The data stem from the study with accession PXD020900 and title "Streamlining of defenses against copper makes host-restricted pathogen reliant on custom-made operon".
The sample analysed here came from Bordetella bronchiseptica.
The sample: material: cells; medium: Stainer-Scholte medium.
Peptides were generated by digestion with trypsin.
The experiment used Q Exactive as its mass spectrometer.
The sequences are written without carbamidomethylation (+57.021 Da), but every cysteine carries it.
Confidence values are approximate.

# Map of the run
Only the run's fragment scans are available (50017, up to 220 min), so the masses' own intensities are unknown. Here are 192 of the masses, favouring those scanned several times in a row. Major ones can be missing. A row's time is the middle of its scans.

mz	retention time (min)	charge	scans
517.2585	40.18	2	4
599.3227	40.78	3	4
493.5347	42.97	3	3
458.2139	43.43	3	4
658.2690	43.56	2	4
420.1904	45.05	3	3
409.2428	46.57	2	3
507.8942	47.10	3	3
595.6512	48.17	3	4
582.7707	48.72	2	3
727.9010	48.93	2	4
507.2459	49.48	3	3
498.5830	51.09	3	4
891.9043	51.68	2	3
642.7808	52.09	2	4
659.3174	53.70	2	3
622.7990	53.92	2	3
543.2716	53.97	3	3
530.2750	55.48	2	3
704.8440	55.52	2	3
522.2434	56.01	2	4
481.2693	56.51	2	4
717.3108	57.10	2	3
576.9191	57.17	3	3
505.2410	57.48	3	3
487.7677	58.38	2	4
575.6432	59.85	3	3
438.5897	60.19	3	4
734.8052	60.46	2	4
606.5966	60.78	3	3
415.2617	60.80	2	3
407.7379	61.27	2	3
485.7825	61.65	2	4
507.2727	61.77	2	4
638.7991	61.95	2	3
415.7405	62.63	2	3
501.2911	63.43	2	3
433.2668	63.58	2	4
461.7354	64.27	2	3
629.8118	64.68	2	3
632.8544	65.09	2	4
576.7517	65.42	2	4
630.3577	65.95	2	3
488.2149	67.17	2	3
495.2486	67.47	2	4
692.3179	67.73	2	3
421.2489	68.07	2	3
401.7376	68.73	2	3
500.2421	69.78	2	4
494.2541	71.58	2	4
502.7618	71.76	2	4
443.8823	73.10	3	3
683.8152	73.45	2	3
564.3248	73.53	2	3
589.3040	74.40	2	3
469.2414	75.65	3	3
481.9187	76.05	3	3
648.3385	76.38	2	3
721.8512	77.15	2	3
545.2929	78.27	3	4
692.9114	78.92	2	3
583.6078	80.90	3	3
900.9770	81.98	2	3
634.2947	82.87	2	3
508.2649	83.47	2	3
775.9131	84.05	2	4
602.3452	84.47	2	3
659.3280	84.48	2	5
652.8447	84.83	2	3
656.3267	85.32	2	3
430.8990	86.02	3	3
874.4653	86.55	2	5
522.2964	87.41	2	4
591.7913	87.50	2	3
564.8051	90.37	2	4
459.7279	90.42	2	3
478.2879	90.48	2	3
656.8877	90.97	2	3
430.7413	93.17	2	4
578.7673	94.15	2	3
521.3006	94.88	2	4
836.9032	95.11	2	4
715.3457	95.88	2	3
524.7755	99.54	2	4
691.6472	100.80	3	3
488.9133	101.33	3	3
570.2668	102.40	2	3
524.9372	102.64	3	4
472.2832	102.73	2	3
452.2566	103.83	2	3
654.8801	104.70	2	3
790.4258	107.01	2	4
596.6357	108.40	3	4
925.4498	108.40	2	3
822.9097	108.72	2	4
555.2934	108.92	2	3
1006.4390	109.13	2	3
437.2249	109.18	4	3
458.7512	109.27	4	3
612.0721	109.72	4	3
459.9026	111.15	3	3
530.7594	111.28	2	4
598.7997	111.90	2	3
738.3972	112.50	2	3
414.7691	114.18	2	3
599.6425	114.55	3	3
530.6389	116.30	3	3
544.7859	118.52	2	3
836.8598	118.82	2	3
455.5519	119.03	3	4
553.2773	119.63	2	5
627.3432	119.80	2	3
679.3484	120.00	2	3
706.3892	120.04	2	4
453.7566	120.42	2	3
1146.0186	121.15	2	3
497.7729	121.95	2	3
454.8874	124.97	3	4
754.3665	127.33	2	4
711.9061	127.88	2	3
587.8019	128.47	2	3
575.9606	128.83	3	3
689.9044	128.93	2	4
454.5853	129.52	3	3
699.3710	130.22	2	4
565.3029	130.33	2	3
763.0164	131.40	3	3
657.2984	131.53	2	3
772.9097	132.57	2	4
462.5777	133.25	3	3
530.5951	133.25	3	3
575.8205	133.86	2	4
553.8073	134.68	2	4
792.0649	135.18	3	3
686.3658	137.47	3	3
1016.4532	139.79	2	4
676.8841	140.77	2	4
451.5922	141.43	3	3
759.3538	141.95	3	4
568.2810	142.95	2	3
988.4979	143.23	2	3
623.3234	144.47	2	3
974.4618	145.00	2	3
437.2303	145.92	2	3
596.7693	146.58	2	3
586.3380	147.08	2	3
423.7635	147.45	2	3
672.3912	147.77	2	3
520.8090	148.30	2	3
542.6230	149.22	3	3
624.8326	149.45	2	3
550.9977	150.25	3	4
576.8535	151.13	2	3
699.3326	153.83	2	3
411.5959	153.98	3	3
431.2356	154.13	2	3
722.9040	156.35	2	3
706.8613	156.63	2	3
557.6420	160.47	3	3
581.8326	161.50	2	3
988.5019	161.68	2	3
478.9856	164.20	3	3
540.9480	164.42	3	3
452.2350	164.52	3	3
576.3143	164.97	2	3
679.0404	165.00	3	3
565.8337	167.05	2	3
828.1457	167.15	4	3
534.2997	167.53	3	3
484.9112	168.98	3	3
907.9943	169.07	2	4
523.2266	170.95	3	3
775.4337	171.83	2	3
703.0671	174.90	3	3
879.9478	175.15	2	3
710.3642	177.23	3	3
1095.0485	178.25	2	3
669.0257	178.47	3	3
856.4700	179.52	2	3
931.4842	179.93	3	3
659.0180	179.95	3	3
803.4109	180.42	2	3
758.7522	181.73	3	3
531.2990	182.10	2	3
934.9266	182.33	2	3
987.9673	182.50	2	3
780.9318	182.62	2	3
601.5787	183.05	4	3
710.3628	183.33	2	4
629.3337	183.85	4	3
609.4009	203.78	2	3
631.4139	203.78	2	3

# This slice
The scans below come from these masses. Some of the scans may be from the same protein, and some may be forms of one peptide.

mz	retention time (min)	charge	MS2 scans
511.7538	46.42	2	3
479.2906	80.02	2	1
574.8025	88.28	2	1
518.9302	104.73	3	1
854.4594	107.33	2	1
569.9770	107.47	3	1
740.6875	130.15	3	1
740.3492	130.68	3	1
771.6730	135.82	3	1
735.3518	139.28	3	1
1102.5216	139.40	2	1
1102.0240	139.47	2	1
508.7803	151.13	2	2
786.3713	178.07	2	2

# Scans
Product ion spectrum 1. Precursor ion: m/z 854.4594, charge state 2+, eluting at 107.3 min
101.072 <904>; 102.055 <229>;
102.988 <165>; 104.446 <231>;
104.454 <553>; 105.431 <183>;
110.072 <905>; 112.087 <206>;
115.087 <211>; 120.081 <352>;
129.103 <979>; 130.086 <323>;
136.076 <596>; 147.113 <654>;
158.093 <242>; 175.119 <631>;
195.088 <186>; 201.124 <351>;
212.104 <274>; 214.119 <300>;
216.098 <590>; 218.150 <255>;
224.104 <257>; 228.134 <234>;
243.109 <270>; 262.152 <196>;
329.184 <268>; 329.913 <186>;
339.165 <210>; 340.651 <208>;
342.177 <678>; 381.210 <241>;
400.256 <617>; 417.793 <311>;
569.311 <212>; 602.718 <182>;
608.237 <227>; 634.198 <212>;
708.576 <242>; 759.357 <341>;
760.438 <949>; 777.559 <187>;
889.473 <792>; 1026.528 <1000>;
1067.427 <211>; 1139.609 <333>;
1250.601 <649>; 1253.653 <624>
Sequences that fit:
- VNQLNLHEGVTQISR (near certain, 99%)
Protein: Cytochrome c oxidase subunit 2 (coxB, A0ABR4RLP0)
Marked peaks: 175.119 (y(1)), 262.152 (y(2)), 760.438 (y(7)), 889.473 (y(8)), 1026.528 (y(9)), 1139.609 (y(10)), 1253.653 (y(11)), 214.119 (b(2)), 342.177 (b(3)), 569.311 (b(5)), 158.093 (y(1)-NH3), 329.184 (VTQ internal), 101.072 (Q immonium), 102.055 (E immonium), 110.072 (H immonium), 112.087 (R-NH3 immonium)

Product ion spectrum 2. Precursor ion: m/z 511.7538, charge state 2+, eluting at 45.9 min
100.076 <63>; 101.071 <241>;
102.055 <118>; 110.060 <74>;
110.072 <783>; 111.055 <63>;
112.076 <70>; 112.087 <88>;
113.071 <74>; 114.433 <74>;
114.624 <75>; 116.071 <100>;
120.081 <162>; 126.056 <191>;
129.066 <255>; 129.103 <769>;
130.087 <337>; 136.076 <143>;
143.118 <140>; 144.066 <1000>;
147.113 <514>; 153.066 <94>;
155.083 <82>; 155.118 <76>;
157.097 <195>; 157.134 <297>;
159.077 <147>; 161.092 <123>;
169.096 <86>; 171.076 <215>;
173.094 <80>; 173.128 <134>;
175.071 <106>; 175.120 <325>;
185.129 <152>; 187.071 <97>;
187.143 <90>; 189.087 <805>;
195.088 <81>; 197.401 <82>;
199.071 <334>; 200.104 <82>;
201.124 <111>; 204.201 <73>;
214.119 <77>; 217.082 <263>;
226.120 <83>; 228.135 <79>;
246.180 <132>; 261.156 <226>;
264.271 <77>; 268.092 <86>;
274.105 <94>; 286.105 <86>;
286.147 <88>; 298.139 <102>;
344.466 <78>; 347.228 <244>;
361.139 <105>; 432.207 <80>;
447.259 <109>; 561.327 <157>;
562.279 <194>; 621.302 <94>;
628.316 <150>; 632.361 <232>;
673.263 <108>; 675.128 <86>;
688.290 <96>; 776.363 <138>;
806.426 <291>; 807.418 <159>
Sequences that fit:
- DTSSADVTVK (near certain, 99%)
Protein: Cytochrome c oxidase subunit 2 (coxB, A0ABR4RLP0)
Marked peaks: 147.113 (y(1)), 246.180 (y(2)), 347.228 (y(3)), 561.327 (y(5)), 632.361 (y(6)), 806.426 (y(8)), 217.082 (b(2)), 129.103 (y(1)-H2O), 130.087 (y(1)-NH3), 199.071 (b(2)-H2O), 286.105 (b(3)-H2O), 189.087 (a(2)), 274.105 (SAD internal)

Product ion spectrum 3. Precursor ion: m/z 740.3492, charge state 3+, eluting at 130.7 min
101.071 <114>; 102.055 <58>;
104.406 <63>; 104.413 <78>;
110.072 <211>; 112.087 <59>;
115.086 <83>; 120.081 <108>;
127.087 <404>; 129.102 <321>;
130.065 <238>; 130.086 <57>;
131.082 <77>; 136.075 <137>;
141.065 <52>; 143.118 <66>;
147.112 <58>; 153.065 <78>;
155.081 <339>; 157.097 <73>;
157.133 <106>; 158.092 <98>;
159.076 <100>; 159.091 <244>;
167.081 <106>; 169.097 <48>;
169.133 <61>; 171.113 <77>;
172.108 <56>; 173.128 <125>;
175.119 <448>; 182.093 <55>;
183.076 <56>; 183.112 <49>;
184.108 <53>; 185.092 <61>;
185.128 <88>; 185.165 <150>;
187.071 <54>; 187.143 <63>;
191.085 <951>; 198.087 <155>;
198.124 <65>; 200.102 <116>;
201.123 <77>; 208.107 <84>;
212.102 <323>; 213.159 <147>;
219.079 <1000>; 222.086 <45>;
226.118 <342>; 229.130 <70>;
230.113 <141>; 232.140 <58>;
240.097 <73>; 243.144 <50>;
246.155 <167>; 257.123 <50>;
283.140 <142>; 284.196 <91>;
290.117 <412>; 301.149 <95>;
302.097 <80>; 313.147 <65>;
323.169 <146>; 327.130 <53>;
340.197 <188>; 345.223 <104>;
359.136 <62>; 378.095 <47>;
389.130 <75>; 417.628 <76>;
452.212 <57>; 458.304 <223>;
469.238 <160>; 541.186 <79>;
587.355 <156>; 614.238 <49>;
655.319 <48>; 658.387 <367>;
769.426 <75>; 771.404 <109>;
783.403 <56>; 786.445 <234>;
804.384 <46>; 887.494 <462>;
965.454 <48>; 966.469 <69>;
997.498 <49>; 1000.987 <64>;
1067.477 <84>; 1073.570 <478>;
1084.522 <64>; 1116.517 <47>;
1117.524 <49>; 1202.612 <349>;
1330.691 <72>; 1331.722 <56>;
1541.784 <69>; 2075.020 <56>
Sequences that fit:
- M(+15.99)AASADDPNKEWTQAELVAR (near certain, 99%)
Protein: Cytochrome c oxidase subunit 2 (coxB, A0ABR4RLP0)
Marked peaks: 175.119 (y(1)), 246.155 (y(2)), 345.223 (y(3)), 458.304 (y(4)), 587.355 (y(5)), 658.387 (y(6)), 786.445 (y(7)), 887.494 (y(8)), 1073.570 (y(9)), 1202.612 (y(10)), 1330.691 (y(11)), 1541.784 (y(13)), 771.404 (y(13)++), 965.454 (y(17)++), 1000.987 (y(18)++), 219.079 (b(2)), 290.117 (b(3)), 158.092 (y(1)-NH3), 229.130 (y(2)-NH3), 769.426 (y(7)-NH3), 155.081 (b(2)-CH4SO), 226.118 (b(3)-CH4SO), 359.136 (b(4)-H2O), 614.238 (b(7)-CH4SO), 191.085 (a(2)), 131.082 (AS-CO internal), 141.065 (AS-H2O internal), 143.118 (VA-CO internal), 159.076 (AS internal), 171.113 (VA internal), 172.108 (QA-CO internal), 184.108 (PN-CO internal), 185.165 (LV-CO internal), 187.071 (AD internal), 200.102 (QA internal), 212.102 (PN internal), 213.159 (LV internal), 230.113 (TQ internal), 243.144 (NK internal), 283.140 (TQA-H2O internal), 284.196 (LVA internal), 301.149 (TQA internal), 302.097 (ADD internal), 327.130 (DPN internal), 340.197 (PNK internal), 389.130 (SADD internal), 469.238 (PNKE internal), 655.319 (PNKEW internal), 101.071 (Q immonium), 102.055 (E immonium), 112.087 (R-NH3 immonium), 159.091 (W immonium)

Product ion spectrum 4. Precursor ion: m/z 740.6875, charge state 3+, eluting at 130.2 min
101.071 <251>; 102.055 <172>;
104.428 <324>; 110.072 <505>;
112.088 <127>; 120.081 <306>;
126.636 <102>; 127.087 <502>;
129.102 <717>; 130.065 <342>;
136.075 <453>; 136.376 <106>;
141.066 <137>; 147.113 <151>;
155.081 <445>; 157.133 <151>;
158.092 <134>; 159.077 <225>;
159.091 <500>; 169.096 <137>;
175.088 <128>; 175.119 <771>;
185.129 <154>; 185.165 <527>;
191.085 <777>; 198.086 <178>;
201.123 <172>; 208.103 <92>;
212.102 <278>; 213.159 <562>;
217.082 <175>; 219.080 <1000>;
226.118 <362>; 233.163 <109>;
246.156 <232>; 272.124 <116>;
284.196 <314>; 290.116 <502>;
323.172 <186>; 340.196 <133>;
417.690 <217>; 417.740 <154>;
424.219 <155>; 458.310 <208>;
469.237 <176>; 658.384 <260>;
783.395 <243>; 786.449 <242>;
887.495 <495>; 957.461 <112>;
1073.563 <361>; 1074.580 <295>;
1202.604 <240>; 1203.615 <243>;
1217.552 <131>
Sequences that fit:
- M(+15.99)AASADDPNKEWTQAELVAR at M+1 (near certain, 98%)
Protein: Cytochrome c oxidase subunit 2 (coxB, A0ABR4RLP0)
Marked peaks: 175.119 (y(1)), 246.156 (y(2)), 458.310 (y(4)), 658.384 (y(6)), 786.449 (y(7)), 887.495 (y(8)), 1073.563 (y(9)), 1202.604 (y(10)), 219.080 (b(2)), 290.116 (b(3)), 158.092 (y(1)-NH3), 155.081 (b(2)-CH4SO), 226.118 (b(3)-CH4SO), 191.085 (a(2)), 284.196 (LVA internal), 340.196 (PNK internal), 469.237 (PNKE internal), 101.071 (Q immonium), 102.055 (E immonium), 112.088 (R-NH3 immonium), 159.091 (W immonium), 1203.615 (y(10) 13C)

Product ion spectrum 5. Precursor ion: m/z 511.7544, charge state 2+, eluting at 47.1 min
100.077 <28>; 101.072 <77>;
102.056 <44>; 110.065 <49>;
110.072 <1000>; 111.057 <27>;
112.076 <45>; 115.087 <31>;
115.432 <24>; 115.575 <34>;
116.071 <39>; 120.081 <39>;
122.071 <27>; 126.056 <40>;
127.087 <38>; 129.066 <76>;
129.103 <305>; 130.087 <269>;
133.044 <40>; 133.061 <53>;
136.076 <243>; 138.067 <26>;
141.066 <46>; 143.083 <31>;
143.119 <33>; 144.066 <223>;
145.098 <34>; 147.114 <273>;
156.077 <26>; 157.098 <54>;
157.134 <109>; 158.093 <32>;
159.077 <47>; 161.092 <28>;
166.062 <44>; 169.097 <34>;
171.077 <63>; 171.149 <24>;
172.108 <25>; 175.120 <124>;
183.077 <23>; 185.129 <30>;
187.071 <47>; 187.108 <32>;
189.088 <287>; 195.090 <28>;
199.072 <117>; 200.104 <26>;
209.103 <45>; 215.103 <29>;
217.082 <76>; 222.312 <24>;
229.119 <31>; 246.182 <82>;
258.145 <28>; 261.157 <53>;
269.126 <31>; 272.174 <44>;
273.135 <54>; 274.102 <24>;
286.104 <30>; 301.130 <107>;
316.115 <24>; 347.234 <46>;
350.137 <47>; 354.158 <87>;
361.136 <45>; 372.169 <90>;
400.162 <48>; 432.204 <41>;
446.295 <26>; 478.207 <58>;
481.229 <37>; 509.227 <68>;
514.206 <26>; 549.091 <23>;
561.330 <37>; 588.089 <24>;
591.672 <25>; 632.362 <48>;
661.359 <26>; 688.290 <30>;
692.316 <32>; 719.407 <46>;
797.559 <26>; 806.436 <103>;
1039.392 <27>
The same precursor as scan 2. Recurring here: scan 2's b(2), y(1), y(2), y(3), y(5), y(6) and y(8).
Sequences that fit:
- DTSSADVTVK (near certain, 99%)
Protein: Cytochrome c oxidase subunit 2 (coxB, A0ABR4RLP0)
Marked peaks: 147.114 (y(1)), 246.182 (y(2)), 347.234 (y(3)), 446.295 (y(4)), 561.330 (y(5)), 632.362 (y(6)), 719.407 (y(7)), 806.436 (y(8)), 217.082 (b(2)), 129.103 (y(1)-H2O), 130.087 (y(1)-NH3), 199.072 (b(2)-H2O), 286.104 (b(3)-H2O), 189.088 (a(2)), 361.136 (SSAD internal)

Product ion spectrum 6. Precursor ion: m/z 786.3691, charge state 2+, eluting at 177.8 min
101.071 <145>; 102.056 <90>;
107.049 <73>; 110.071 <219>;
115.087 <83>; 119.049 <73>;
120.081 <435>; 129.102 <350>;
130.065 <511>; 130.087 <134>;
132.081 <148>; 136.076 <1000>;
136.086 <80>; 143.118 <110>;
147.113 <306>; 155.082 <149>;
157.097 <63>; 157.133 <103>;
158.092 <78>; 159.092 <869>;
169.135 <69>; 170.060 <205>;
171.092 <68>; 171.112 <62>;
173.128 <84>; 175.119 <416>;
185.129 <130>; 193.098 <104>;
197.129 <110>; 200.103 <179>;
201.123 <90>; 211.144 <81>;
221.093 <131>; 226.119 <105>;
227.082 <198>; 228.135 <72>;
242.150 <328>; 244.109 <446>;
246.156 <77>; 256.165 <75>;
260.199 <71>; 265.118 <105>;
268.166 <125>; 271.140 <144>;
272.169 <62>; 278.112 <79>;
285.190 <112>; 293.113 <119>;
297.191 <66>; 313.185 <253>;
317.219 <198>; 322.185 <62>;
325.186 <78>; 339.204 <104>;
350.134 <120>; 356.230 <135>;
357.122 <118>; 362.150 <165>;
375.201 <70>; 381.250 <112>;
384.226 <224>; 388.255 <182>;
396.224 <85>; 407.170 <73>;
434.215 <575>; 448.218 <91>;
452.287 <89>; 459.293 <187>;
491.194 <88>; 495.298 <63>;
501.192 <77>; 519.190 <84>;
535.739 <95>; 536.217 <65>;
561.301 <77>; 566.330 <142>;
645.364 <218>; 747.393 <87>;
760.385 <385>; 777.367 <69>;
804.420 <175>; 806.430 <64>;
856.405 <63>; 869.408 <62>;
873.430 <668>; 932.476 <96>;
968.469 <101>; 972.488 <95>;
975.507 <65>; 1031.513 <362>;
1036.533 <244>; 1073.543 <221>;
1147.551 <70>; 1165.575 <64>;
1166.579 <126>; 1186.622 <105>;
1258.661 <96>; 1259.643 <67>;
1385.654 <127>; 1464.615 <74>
Sequences that fit:
- WGYEYLDGEAAGIK (near certain, 99%)
Protein: Cytochrome c oxidase subunit 2 (coxB, A0ABR4RLP0)
Marked peaks: 147.113 (y(1)), 260.199 (y(2)), 317.219 (y(3)), 388.255 (y(4)), 459.293 (y(5)), 645.364 (y(7)), 760.385 (y(8)), 1036.533 (y(10)), 1165.575 (y(11)), 1385.654 (y(13)), 244.109 (b(2)), 407.170 (b(3)), 536.217 (b(4)), 129.102 (y(1)-H2O), 130.087 (y(1)-NH3), 777.367 (precursor-H2O++), 200.103 (AAG internal), 242.150 (AGI internal), 313.185 (AAGI internal), 350.134 (GYE internal), 102.056 (E immonium), 136.076 (Y immonium), 159.092 (W immonium)

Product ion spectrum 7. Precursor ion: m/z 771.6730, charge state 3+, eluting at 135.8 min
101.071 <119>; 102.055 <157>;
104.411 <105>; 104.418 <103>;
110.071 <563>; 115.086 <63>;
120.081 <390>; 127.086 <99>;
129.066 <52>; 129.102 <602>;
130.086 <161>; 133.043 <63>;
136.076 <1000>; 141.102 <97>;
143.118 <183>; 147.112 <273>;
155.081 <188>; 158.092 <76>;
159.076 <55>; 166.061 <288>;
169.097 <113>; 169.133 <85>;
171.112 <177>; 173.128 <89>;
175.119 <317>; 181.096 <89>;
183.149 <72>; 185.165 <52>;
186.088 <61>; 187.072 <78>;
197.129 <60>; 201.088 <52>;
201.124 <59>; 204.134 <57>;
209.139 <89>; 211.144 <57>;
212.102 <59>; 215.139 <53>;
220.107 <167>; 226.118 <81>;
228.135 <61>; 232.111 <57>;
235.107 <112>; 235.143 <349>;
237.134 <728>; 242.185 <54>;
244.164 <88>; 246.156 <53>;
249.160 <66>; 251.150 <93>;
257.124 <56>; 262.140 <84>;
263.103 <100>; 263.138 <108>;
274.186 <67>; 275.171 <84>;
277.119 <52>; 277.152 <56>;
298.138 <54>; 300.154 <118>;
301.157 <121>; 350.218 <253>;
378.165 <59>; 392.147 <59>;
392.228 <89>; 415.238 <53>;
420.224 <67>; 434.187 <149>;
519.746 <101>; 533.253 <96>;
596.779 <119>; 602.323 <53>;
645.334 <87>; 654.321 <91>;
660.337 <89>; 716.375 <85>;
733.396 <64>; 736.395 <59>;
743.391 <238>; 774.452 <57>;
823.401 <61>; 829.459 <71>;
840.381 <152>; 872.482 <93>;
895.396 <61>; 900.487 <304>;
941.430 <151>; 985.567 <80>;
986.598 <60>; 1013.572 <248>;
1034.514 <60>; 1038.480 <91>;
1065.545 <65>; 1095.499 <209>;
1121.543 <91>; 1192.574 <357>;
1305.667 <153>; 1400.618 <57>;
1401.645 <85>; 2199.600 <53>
Sequences that fit:
- VYDFECVGYDNKYNAAEGAK (very likely, 90%)
Protein: Receptor family ligand-binding protein (L490_0340, A0ABR4R8X4)
Marked peaks: 147.112 (y(1)), 275.171 (y(3)), 660.337 (y(7)), 823.401 (y(8)), 1065.545 (y(10)), 1400.618 (y(13)), 263.138 (b(2)), 378.165 (b(3)), 129.102 (y(1)-H2O), 130.086 (y(1)-NH3), 201.124 (y(2)-NH3), 235.143 (a(2)), 257.124 (NAA internal), 392.147 (DFE internal), 102.055 (E immonium), 120.081 (F immonium), 133.043 (C(cam) immonium), 136.076 (Y immonium)

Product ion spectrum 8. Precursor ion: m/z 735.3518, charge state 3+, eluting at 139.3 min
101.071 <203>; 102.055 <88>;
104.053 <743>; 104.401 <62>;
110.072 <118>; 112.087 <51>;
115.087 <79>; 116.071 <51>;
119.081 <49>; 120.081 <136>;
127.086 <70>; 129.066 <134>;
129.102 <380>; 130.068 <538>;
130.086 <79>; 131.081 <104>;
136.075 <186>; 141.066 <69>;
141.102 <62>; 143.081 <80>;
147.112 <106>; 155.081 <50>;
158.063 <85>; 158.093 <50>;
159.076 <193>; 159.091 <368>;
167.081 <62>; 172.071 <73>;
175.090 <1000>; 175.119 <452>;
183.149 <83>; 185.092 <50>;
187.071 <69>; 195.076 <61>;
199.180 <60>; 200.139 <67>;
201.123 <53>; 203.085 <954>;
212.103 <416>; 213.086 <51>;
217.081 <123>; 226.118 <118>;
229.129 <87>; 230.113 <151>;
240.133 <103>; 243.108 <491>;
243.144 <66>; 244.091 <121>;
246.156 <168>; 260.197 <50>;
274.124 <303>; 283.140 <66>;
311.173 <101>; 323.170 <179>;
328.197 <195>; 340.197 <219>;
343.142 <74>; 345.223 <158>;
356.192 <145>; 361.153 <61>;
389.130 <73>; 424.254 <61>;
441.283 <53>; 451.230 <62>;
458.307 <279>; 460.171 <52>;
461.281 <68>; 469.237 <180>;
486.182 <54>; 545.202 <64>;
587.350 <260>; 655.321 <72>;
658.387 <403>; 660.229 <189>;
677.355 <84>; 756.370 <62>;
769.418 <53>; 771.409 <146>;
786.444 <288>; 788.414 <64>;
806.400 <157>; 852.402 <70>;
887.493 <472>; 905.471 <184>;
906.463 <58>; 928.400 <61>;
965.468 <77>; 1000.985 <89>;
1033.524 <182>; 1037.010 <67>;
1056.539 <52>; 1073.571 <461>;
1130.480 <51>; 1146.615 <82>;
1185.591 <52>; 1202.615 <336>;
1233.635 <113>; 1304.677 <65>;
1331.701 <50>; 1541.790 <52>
Sequences that fit:
- MAASADDPNKEWTQAELVAR at M+1 (near certain, 99%)
Protein: Cytochrome c oxidase subunit 2 (coxB, A0ABR4RLP0)
Marked peaks: 175.119 (y(1)), 246.156 (y(2)), 345.223 (y(3)), 458.307 (y(4)), 587.350 (y(5)), 658.387 (y(6)), 786.444 (y(7)), 887.493 (y(8)), 1073.571 (y(9)), 1202.615 (y(10)), 771.409 (y(13)++), 965.468 (y(17)++), 1000.985 (y(18)++), 203.085 (b(2)), 274.124 (b(3)), 361.153 (b(4)), 1130.480 (b(11)), 158.093 (y(1)-NH3), 229.129 (y(2)-NH3), 328.197 (y(3)-NH3), 441.283 (y(4)-NH3), 769.418 (y(7)-NH3), 1056.539 (y(9)-NH3), 1185.591 (y(10)-NH3), 343.142 (b(4)-H2O), 175.090 (a(2)), 115.087 (AA-CO internal), 131.081 (AS-CO internal), 141.066 (AS-H2O internal), 143.081 (AA internal), 159.076 (AS internal), 185.092 (DP-CO internal), 187.071 (AD internal), 212.103 (PN internal), 213.086 (DP internal), 230.113 (TQ internal), 243.144 (NK internal), 340.197 (PNK internal), 389.130 (SADD internal), 469.237 (PNKE internal), 655.321 (PNKEW internal), 756.370 (PNKEWT internal), 101.071 (Q immonium), 102.055 (E immonium), 104.053 (M immonium), 112.087 (R-NH3 immonium), 159.091 (W immonium)

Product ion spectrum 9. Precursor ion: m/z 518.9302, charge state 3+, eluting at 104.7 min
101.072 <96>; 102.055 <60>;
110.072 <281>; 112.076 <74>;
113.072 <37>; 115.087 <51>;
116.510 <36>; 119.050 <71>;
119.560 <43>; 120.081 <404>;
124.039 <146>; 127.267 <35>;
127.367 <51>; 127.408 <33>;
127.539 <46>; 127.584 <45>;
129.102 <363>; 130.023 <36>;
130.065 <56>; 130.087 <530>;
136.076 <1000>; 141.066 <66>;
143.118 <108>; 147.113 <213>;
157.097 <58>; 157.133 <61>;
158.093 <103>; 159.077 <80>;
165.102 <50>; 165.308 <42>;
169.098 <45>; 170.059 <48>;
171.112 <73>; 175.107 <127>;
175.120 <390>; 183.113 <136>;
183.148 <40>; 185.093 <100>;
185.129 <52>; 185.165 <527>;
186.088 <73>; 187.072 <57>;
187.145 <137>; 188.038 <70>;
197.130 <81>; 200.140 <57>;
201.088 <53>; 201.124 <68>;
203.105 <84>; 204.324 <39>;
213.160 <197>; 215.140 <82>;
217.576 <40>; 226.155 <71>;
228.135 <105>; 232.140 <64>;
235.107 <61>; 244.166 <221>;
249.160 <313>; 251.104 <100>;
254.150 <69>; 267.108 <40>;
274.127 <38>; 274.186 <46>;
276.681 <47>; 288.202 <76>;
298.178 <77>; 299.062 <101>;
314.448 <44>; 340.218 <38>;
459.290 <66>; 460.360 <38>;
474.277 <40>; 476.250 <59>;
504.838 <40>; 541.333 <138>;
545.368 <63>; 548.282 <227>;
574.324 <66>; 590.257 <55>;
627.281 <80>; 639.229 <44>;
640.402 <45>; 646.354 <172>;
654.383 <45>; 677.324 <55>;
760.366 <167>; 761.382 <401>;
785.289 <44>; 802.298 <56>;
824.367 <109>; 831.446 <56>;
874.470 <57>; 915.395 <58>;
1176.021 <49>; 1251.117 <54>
Sequences that fit: not identified

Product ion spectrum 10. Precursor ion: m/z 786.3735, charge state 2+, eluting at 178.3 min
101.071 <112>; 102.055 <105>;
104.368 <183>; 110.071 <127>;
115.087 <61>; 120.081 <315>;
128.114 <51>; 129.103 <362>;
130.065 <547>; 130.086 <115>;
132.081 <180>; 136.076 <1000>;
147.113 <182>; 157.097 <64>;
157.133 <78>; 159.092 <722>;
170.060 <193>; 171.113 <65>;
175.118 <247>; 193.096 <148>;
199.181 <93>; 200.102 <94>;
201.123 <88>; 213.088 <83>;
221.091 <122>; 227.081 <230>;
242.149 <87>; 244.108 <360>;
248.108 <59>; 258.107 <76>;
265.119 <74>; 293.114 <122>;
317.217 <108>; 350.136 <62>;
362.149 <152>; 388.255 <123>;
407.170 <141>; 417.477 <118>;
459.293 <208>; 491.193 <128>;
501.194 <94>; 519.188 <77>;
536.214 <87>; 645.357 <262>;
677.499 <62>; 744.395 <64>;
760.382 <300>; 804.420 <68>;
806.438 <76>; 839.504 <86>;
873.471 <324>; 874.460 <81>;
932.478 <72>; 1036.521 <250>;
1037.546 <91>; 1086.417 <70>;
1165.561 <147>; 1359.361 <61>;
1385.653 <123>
The same precursor as scan 6. The peaks in common include that scan's y(3), y(4), y(5), y(7), y(8), y(10), y(11) and y(13).
Sequences that fit:
- WGYEYLDGEAAGIK (near certain, 99%)
Protein: Cytochrome c oxidase subunit 2 (coxB, A0ABR4RLP0)
Marked peaks: 147.113 (y(1)), 317.217 (y(3)), 388.255 (y(4)), 459.293 (y(5)), 645.357 (y(7)), 760.382 (y(8)), 873.471 (y(9)), 1036.521 (y(10)), 1165.561 (y(11)), 1385.653 (y(13)), 244.108 (b(2)), 407.170 (b(3)), 536.214 (b(4)), 129.103 (y(1)-H2O), 130.086 (y(1)-NH3), 171.113 (GI internal), 193.096 (GY-CO internal), 200.102 (AAG internal), 221.091 (GY internal), 242.149 (AGI internal), 258.107 (GEA internal), 265.119 (YE-CO internal), 293.114 (YE internal), 350.136 (GYE internal), 102.055 (E immonium), 136.076 (Y immonium), 159.092 (W immonium)

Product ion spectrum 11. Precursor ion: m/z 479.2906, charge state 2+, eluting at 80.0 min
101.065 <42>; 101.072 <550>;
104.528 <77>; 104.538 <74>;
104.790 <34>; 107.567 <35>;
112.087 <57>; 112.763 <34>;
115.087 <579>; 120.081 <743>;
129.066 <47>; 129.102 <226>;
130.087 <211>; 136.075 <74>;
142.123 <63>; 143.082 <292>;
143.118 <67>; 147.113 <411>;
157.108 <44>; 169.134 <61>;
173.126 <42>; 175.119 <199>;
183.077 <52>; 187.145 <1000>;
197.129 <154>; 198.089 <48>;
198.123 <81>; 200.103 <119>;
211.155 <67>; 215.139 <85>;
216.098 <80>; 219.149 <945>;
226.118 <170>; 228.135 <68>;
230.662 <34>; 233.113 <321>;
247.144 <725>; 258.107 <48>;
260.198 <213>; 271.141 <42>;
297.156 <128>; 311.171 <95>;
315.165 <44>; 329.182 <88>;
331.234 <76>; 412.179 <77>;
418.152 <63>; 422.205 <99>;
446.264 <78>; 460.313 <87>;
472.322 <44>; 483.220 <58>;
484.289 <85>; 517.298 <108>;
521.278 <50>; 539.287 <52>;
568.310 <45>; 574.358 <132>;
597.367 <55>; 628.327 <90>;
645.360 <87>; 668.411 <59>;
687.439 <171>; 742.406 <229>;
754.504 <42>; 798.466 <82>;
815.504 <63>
Sequences that fit:
- AAQINTVLK (near certain, 99%)
Protein: Cytochrome c oxidase subunit 2 (coxB, A0ABR4RLP0)
Marked peaks: 147.113 (y(1)), 260.198 (y(2)), 460.313 (y(4)), 230.662 (y(4)++), 574.358 (y(5)), 687.439 (y(6)), 815.504 (y(7)), 143.082 (b(2)), 271.141 (b(3)), 129.102 (y(1)-H2O), 130.087 (y(1)-NH3), 115.087 (a(2)), 297.156 (NTV-H2O internal), 311.171 (INT-H2O internal), 315.165 (NTV internal), 329.182 (INT internal), 101.072 (Q immonium)
Further peaks fit a co-eluting peptide: TIPQADALK/2 at m/z 478.77, with 215.139 (b(2)), 331.234 (y(3)), 446.264 (y(4)), 517.298 (y(5)), 645.360 (y(6))

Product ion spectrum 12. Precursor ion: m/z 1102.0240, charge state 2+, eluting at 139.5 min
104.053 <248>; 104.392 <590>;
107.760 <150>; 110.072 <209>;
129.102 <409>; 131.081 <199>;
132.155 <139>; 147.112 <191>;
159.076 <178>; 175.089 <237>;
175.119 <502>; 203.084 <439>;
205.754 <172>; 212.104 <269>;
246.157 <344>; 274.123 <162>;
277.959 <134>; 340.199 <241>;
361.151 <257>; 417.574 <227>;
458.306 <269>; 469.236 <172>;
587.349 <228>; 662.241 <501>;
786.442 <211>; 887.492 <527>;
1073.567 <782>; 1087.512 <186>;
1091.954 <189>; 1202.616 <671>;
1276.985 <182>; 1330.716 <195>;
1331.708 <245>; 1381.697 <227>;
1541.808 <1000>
Relative to scan 3, this peptide measures about 15.99 Da lighter. The peaks in common include that scan's y(4), y(5), y(7), y(8), y(9), y(10), y(11) and y(13). Shifted by that mass: that scan's b(2) to 203.084, b(3) to 274.123.
Sequences that fit:
- MAASADDPNKEWTQAELVAR (near certain, 99%)
Protein: Cytochrome c oxidase subunit 2 (coxB, A0ABR4RLP0)
Marked peaks: 175.119 (y(1)), 246.157 (y(2)), 458.306 (y(4)), 587.349 (y(5)), 786.442 (y(7)), 887.492 (y(8)), 1073.567 (y(9)), 1202.616 (y(10)), 1330.716 (y(11)), 1541.808 (y(13)), 203.084 (b(2)), 274.123 (b(3)), 361.151 (b(4)), 662.241 (b(7)), 175.089 (a(2)), 131.081 (AS-CO internal), 159.076 (AS internal), 212.104 (PN internal), 340.199 (PNK internal), 469.236 (PNKE internal), 104.053 (M immonium), 1331.708 (y(11) 13C)

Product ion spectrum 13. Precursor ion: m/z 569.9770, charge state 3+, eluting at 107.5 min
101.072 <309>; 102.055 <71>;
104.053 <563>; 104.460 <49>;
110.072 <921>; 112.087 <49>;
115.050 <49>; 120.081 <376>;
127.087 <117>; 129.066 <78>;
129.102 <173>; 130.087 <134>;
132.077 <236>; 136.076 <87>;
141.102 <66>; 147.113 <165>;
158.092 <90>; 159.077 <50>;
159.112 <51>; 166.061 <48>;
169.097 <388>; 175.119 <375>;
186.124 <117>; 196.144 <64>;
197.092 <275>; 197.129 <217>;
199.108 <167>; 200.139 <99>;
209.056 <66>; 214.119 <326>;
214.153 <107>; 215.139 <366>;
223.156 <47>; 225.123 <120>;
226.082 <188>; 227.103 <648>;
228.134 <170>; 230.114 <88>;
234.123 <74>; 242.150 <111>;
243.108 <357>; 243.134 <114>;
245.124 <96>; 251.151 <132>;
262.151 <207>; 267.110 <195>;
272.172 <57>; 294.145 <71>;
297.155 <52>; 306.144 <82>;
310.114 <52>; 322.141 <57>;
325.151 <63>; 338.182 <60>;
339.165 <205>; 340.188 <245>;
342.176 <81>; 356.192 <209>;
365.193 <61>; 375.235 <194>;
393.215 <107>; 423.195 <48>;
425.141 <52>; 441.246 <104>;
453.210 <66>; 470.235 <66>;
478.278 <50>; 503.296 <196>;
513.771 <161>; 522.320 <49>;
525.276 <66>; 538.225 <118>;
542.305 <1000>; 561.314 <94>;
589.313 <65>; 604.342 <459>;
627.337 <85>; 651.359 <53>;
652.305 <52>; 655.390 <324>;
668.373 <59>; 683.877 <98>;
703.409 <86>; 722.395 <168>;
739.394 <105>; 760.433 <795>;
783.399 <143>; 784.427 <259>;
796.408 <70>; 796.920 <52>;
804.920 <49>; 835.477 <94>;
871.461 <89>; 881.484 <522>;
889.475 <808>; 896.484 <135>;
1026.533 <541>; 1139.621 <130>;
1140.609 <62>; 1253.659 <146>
Same neutral mass as scan 1, in a different charge state and at about the same time. The peaks in common include that scan's b(3), y(1), y(2), y(7), y(8), y(9), y(10) and y(11).
Sequences that fit:
- VNQLNLHEGVTQISR (near certain, 99%)
Protein: Cytochrome c oxidase subunit 2 (coxB, A0ABR4RLP0)
Marked peaks: 175.119 (y(1)), 262.151 (y(2)), 375.235 (y(3)), 503.296 (y(4)), 604.342 (y(5)), 703.409 (y(6)), 760.433 (y(7)), 889.475 (y(8)), 1026.533 (y(9)), 513.771 (y(9)++), 1139.621 (y(10)), 1253.659 (y(11)), 627.337 (y(11)++), 683.877 (y(12)++), 804.920 (y(14)++), 214.119 (b(2)), 342.176 (b(3)), 158.092 (y(1)-NH3), 245.124 (y(2)-NH3), 871.461 (y(8)-H2O), 739.394 (y(13)-NH3++), 796.408 (y(14)-NH3++), 197.092 (b(2)-NH3), 325.151 (b(3)-NH3), 186.124 (a(2)), 356.192 (NQL internal), 365.193 (NLH internal), 470.235 (NQLN internal), 478.278 (LNLH internal), 101.072 (Q immonium), 102.055 (E immonium), 110.072 (H immonium), 112.087 (R-NH3 immonium)
Further peaks fit a co-eluting peptide: AGMPELPAAQR/2 at m/z 570.80, with 129.066 (b(2)), 542.305 (y(5)), 655.390 (y(6)), 784.427 (y(7)), 881.484 (y(8))

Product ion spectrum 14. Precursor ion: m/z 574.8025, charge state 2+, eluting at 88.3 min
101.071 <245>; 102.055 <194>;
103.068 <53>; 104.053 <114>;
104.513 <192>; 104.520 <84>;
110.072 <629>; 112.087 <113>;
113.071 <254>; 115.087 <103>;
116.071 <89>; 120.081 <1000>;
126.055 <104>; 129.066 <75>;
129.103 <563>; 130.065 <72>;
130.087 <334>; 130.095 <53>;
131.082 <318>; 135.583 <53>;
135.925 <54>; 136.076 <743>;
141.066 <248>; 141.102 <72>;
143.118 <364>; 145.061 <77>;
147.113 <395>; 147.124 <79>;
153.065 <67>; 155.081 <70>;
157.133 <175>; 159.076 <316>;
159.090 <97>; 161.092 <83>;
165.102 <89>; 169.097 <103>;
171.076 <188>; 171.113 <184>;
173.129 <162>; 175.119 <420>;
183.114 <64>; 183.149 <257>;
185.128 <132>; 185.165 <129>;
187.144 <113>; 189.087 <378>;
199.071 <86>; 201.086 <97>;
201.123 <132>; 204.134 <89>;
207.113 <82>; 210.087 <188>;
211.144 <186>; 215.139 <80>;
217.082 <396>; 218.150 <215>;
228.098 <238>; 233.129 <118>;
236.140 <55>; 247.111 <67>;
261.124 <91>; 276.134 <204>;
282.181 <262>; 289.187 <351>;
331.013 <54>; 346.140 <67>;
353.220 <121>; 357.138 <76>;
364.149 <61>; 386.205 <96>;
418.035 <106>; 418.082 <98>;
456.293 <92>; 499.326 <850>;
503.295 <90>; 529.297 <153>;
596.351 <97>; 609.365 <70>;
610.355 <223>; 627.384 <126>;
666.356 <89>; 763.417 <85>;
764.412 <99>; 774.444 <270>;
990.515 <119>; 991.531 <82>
Sequences that fit:
- GTSEFQPIAAK (near certain, 99%)
Protein: Receptor family ligand-binding protein (L490_0340, A0ABR4R8X4)
Marked peaks: 147.113 (y(1)), 218.150 (y(2)), 289.187 (y(3)), 499.326 (y(5)), 627.384 (y(6)), 774.444 (y(7)), 990.515 (y(9)), 159.076 (b(2)), 129.103 (y(1)-H2O), 130.087 (y(1)-NH3), 201.123 (y(2)-NH3), 610.355 (y(6)-NH3), 141.066 (b(2)-H2O), 228.098 (b(3)-H2O), 357.138 (b(4)-H2O), 131.082 (a(2)), 282.181 (PIA internal), 346.140 (SEF-H2O internal), 353.220 (PIAA internal), 364.149 (SEF internal), 101.071 (Q immonium), 102.055 (E immonium), 120.081 (F immonium)

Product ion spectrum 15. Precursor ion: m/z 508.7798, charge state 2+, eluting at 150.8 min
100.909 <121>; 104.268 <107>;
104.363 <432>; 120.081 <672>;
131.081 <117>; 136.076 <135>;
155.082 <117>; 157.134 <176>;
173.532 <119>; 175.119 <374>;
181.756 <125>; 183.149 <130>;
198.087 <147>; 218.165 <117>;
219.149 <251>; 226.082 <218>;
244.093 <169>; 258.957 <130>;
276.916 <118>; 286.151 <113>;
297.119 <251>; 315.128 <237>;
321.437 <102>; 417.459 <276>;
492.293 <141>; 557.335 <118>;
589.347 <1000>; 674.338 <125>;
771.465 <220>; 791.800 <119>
Sequences that fit:
- QDAIPGFLR (near certain, 99%)
Protein: Cytochrome c oxidase subunit 2 (coxB, A0ABR4RLP0)
Marked peaks: 175.119 (y(1)), 492.293 (y(4)), 589.347 (y(5)), 244.093 (b(2)), 315.128 (b(3)), 226.082 (b(2)-H2O), 297.119 (b(3)-H2O), 155.082 (PG internal), 120.081 (F immonium)

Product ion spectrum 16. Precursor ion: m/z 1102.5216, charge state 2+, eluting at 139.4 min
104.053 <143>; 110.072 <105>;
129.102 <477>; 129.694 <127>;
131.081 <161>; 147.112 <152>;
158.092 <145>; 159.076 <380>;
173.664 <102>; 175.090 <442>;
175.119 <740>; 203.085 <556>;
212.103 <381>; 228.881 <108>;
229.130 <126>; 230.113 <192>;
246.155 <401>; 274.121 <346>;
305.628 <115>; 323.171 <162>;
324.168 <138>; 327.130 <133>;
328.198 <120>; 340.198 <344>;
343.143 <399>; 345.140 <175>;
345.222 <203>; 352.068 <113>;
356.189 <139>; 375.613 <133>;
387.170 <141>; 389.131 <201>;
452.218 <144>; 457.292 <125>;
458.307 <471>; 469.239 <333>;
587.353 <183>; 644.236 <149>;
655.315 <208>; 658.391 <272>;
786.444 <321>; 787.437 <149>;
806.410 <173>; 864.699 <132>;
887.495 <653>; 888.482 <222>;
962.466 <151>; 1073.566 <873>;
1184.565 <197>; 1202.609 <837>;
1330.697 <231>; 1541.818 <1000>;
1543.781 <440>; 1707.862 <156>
Sequences that fit:
- MAASADDPNKEWTQAELVAR at M+1 (near certain, 98%)
Protein: Cytochrome c oxidase subunit 2 (coxB, A0ABR4RLP0)
Marked peaks: 175.119 (y(1)), 246.155 (y(2)), 345.222 (y(3)), 458.307 (y(4)), 587.353 (y(5)), 658.391 (y(6)), 786.444 (y(7)), 887.495 (y(8)), 1073.566 (y(9)), 1202.609 (y(10)), 1330.697 (y(11)), 1541.818 (y(13)), 203.085 (b(2)), 274.121 (b(3)), 158.092 (y(1)-NH3), 229.130 (y(2)-NH3), 328.198 (y(3)-NH3), 343.143 (b(4)-H2O), 644.236 (b(7)-H2O), 175.090 (a(2)), 131.081 (AS-CO internal), 159.076 (AS internal), 212.103 (PN internal), 230.113 (TQ internal), 327.130 (DPN internal), 340.198 (PNK internal), 345.140 (ASAD internal), 389.131 (SADD internal), 469.239 (PNKE internal), 655.315 (PNKEW internal), 104.053 (M immonium)

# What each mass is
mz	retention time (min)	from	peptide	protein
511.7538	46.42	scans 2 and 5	DTSSADVTVK	coxB
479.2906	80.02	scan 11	AAQINTVLK	coxB
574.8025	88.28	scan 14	GTSEFQPIAAK	Receptor family ligand-binding protein (A0ABR4R8X4)
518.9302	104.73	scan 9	not assigned	-
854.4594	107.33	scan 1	VNQLNLHEGVTQISR	coxB
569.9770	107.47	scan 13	VNQLNLHEGVTQISR	coxB
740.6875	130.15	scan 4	M(+15.99)AASADDPNKEWTQAELVAR at M+1	coxB
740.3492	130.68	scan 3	M(+15.99)AASADDPNKEWTQAELVAR	coxB
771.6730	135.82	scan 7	VYDFECVGYDNKYNAAEGAK	Receptor family ligand-binding protein (A0ABR4R8X4)
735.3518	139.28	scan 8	MAASADDPNKEWTQAELVAR at M+1	coxB
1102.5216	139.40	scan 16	MAASADDPNKEWTQAELVAR at M+1	coxB
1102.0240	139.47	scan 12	MAASADDPNKEWTQAELVAR	coxB
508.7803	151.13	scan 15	QDAIPGFLR	coxB
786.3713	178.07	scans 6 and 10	WGYEYLDGEAAGIK	coxB

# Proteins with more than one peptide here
- Scans 1, 2, 3, 4, 5, 6, 8, 10, 11, 12, 13, 15 and 16: 6 peptides of Cytochrome c oxidase subunit 2 (coxB, A0ABR4RLP0). These scans cover residues 55-69, 145-154, 162-175, 235-243, 293-312 and 350-358 of its 408 residues.
- Scans 7 and 14: 2 peptides of Receptor family ligand-binding protein (L490_0340, A0ABR4R8X4). These scans cover residues 73-92 and 211-221 of its 389 residues.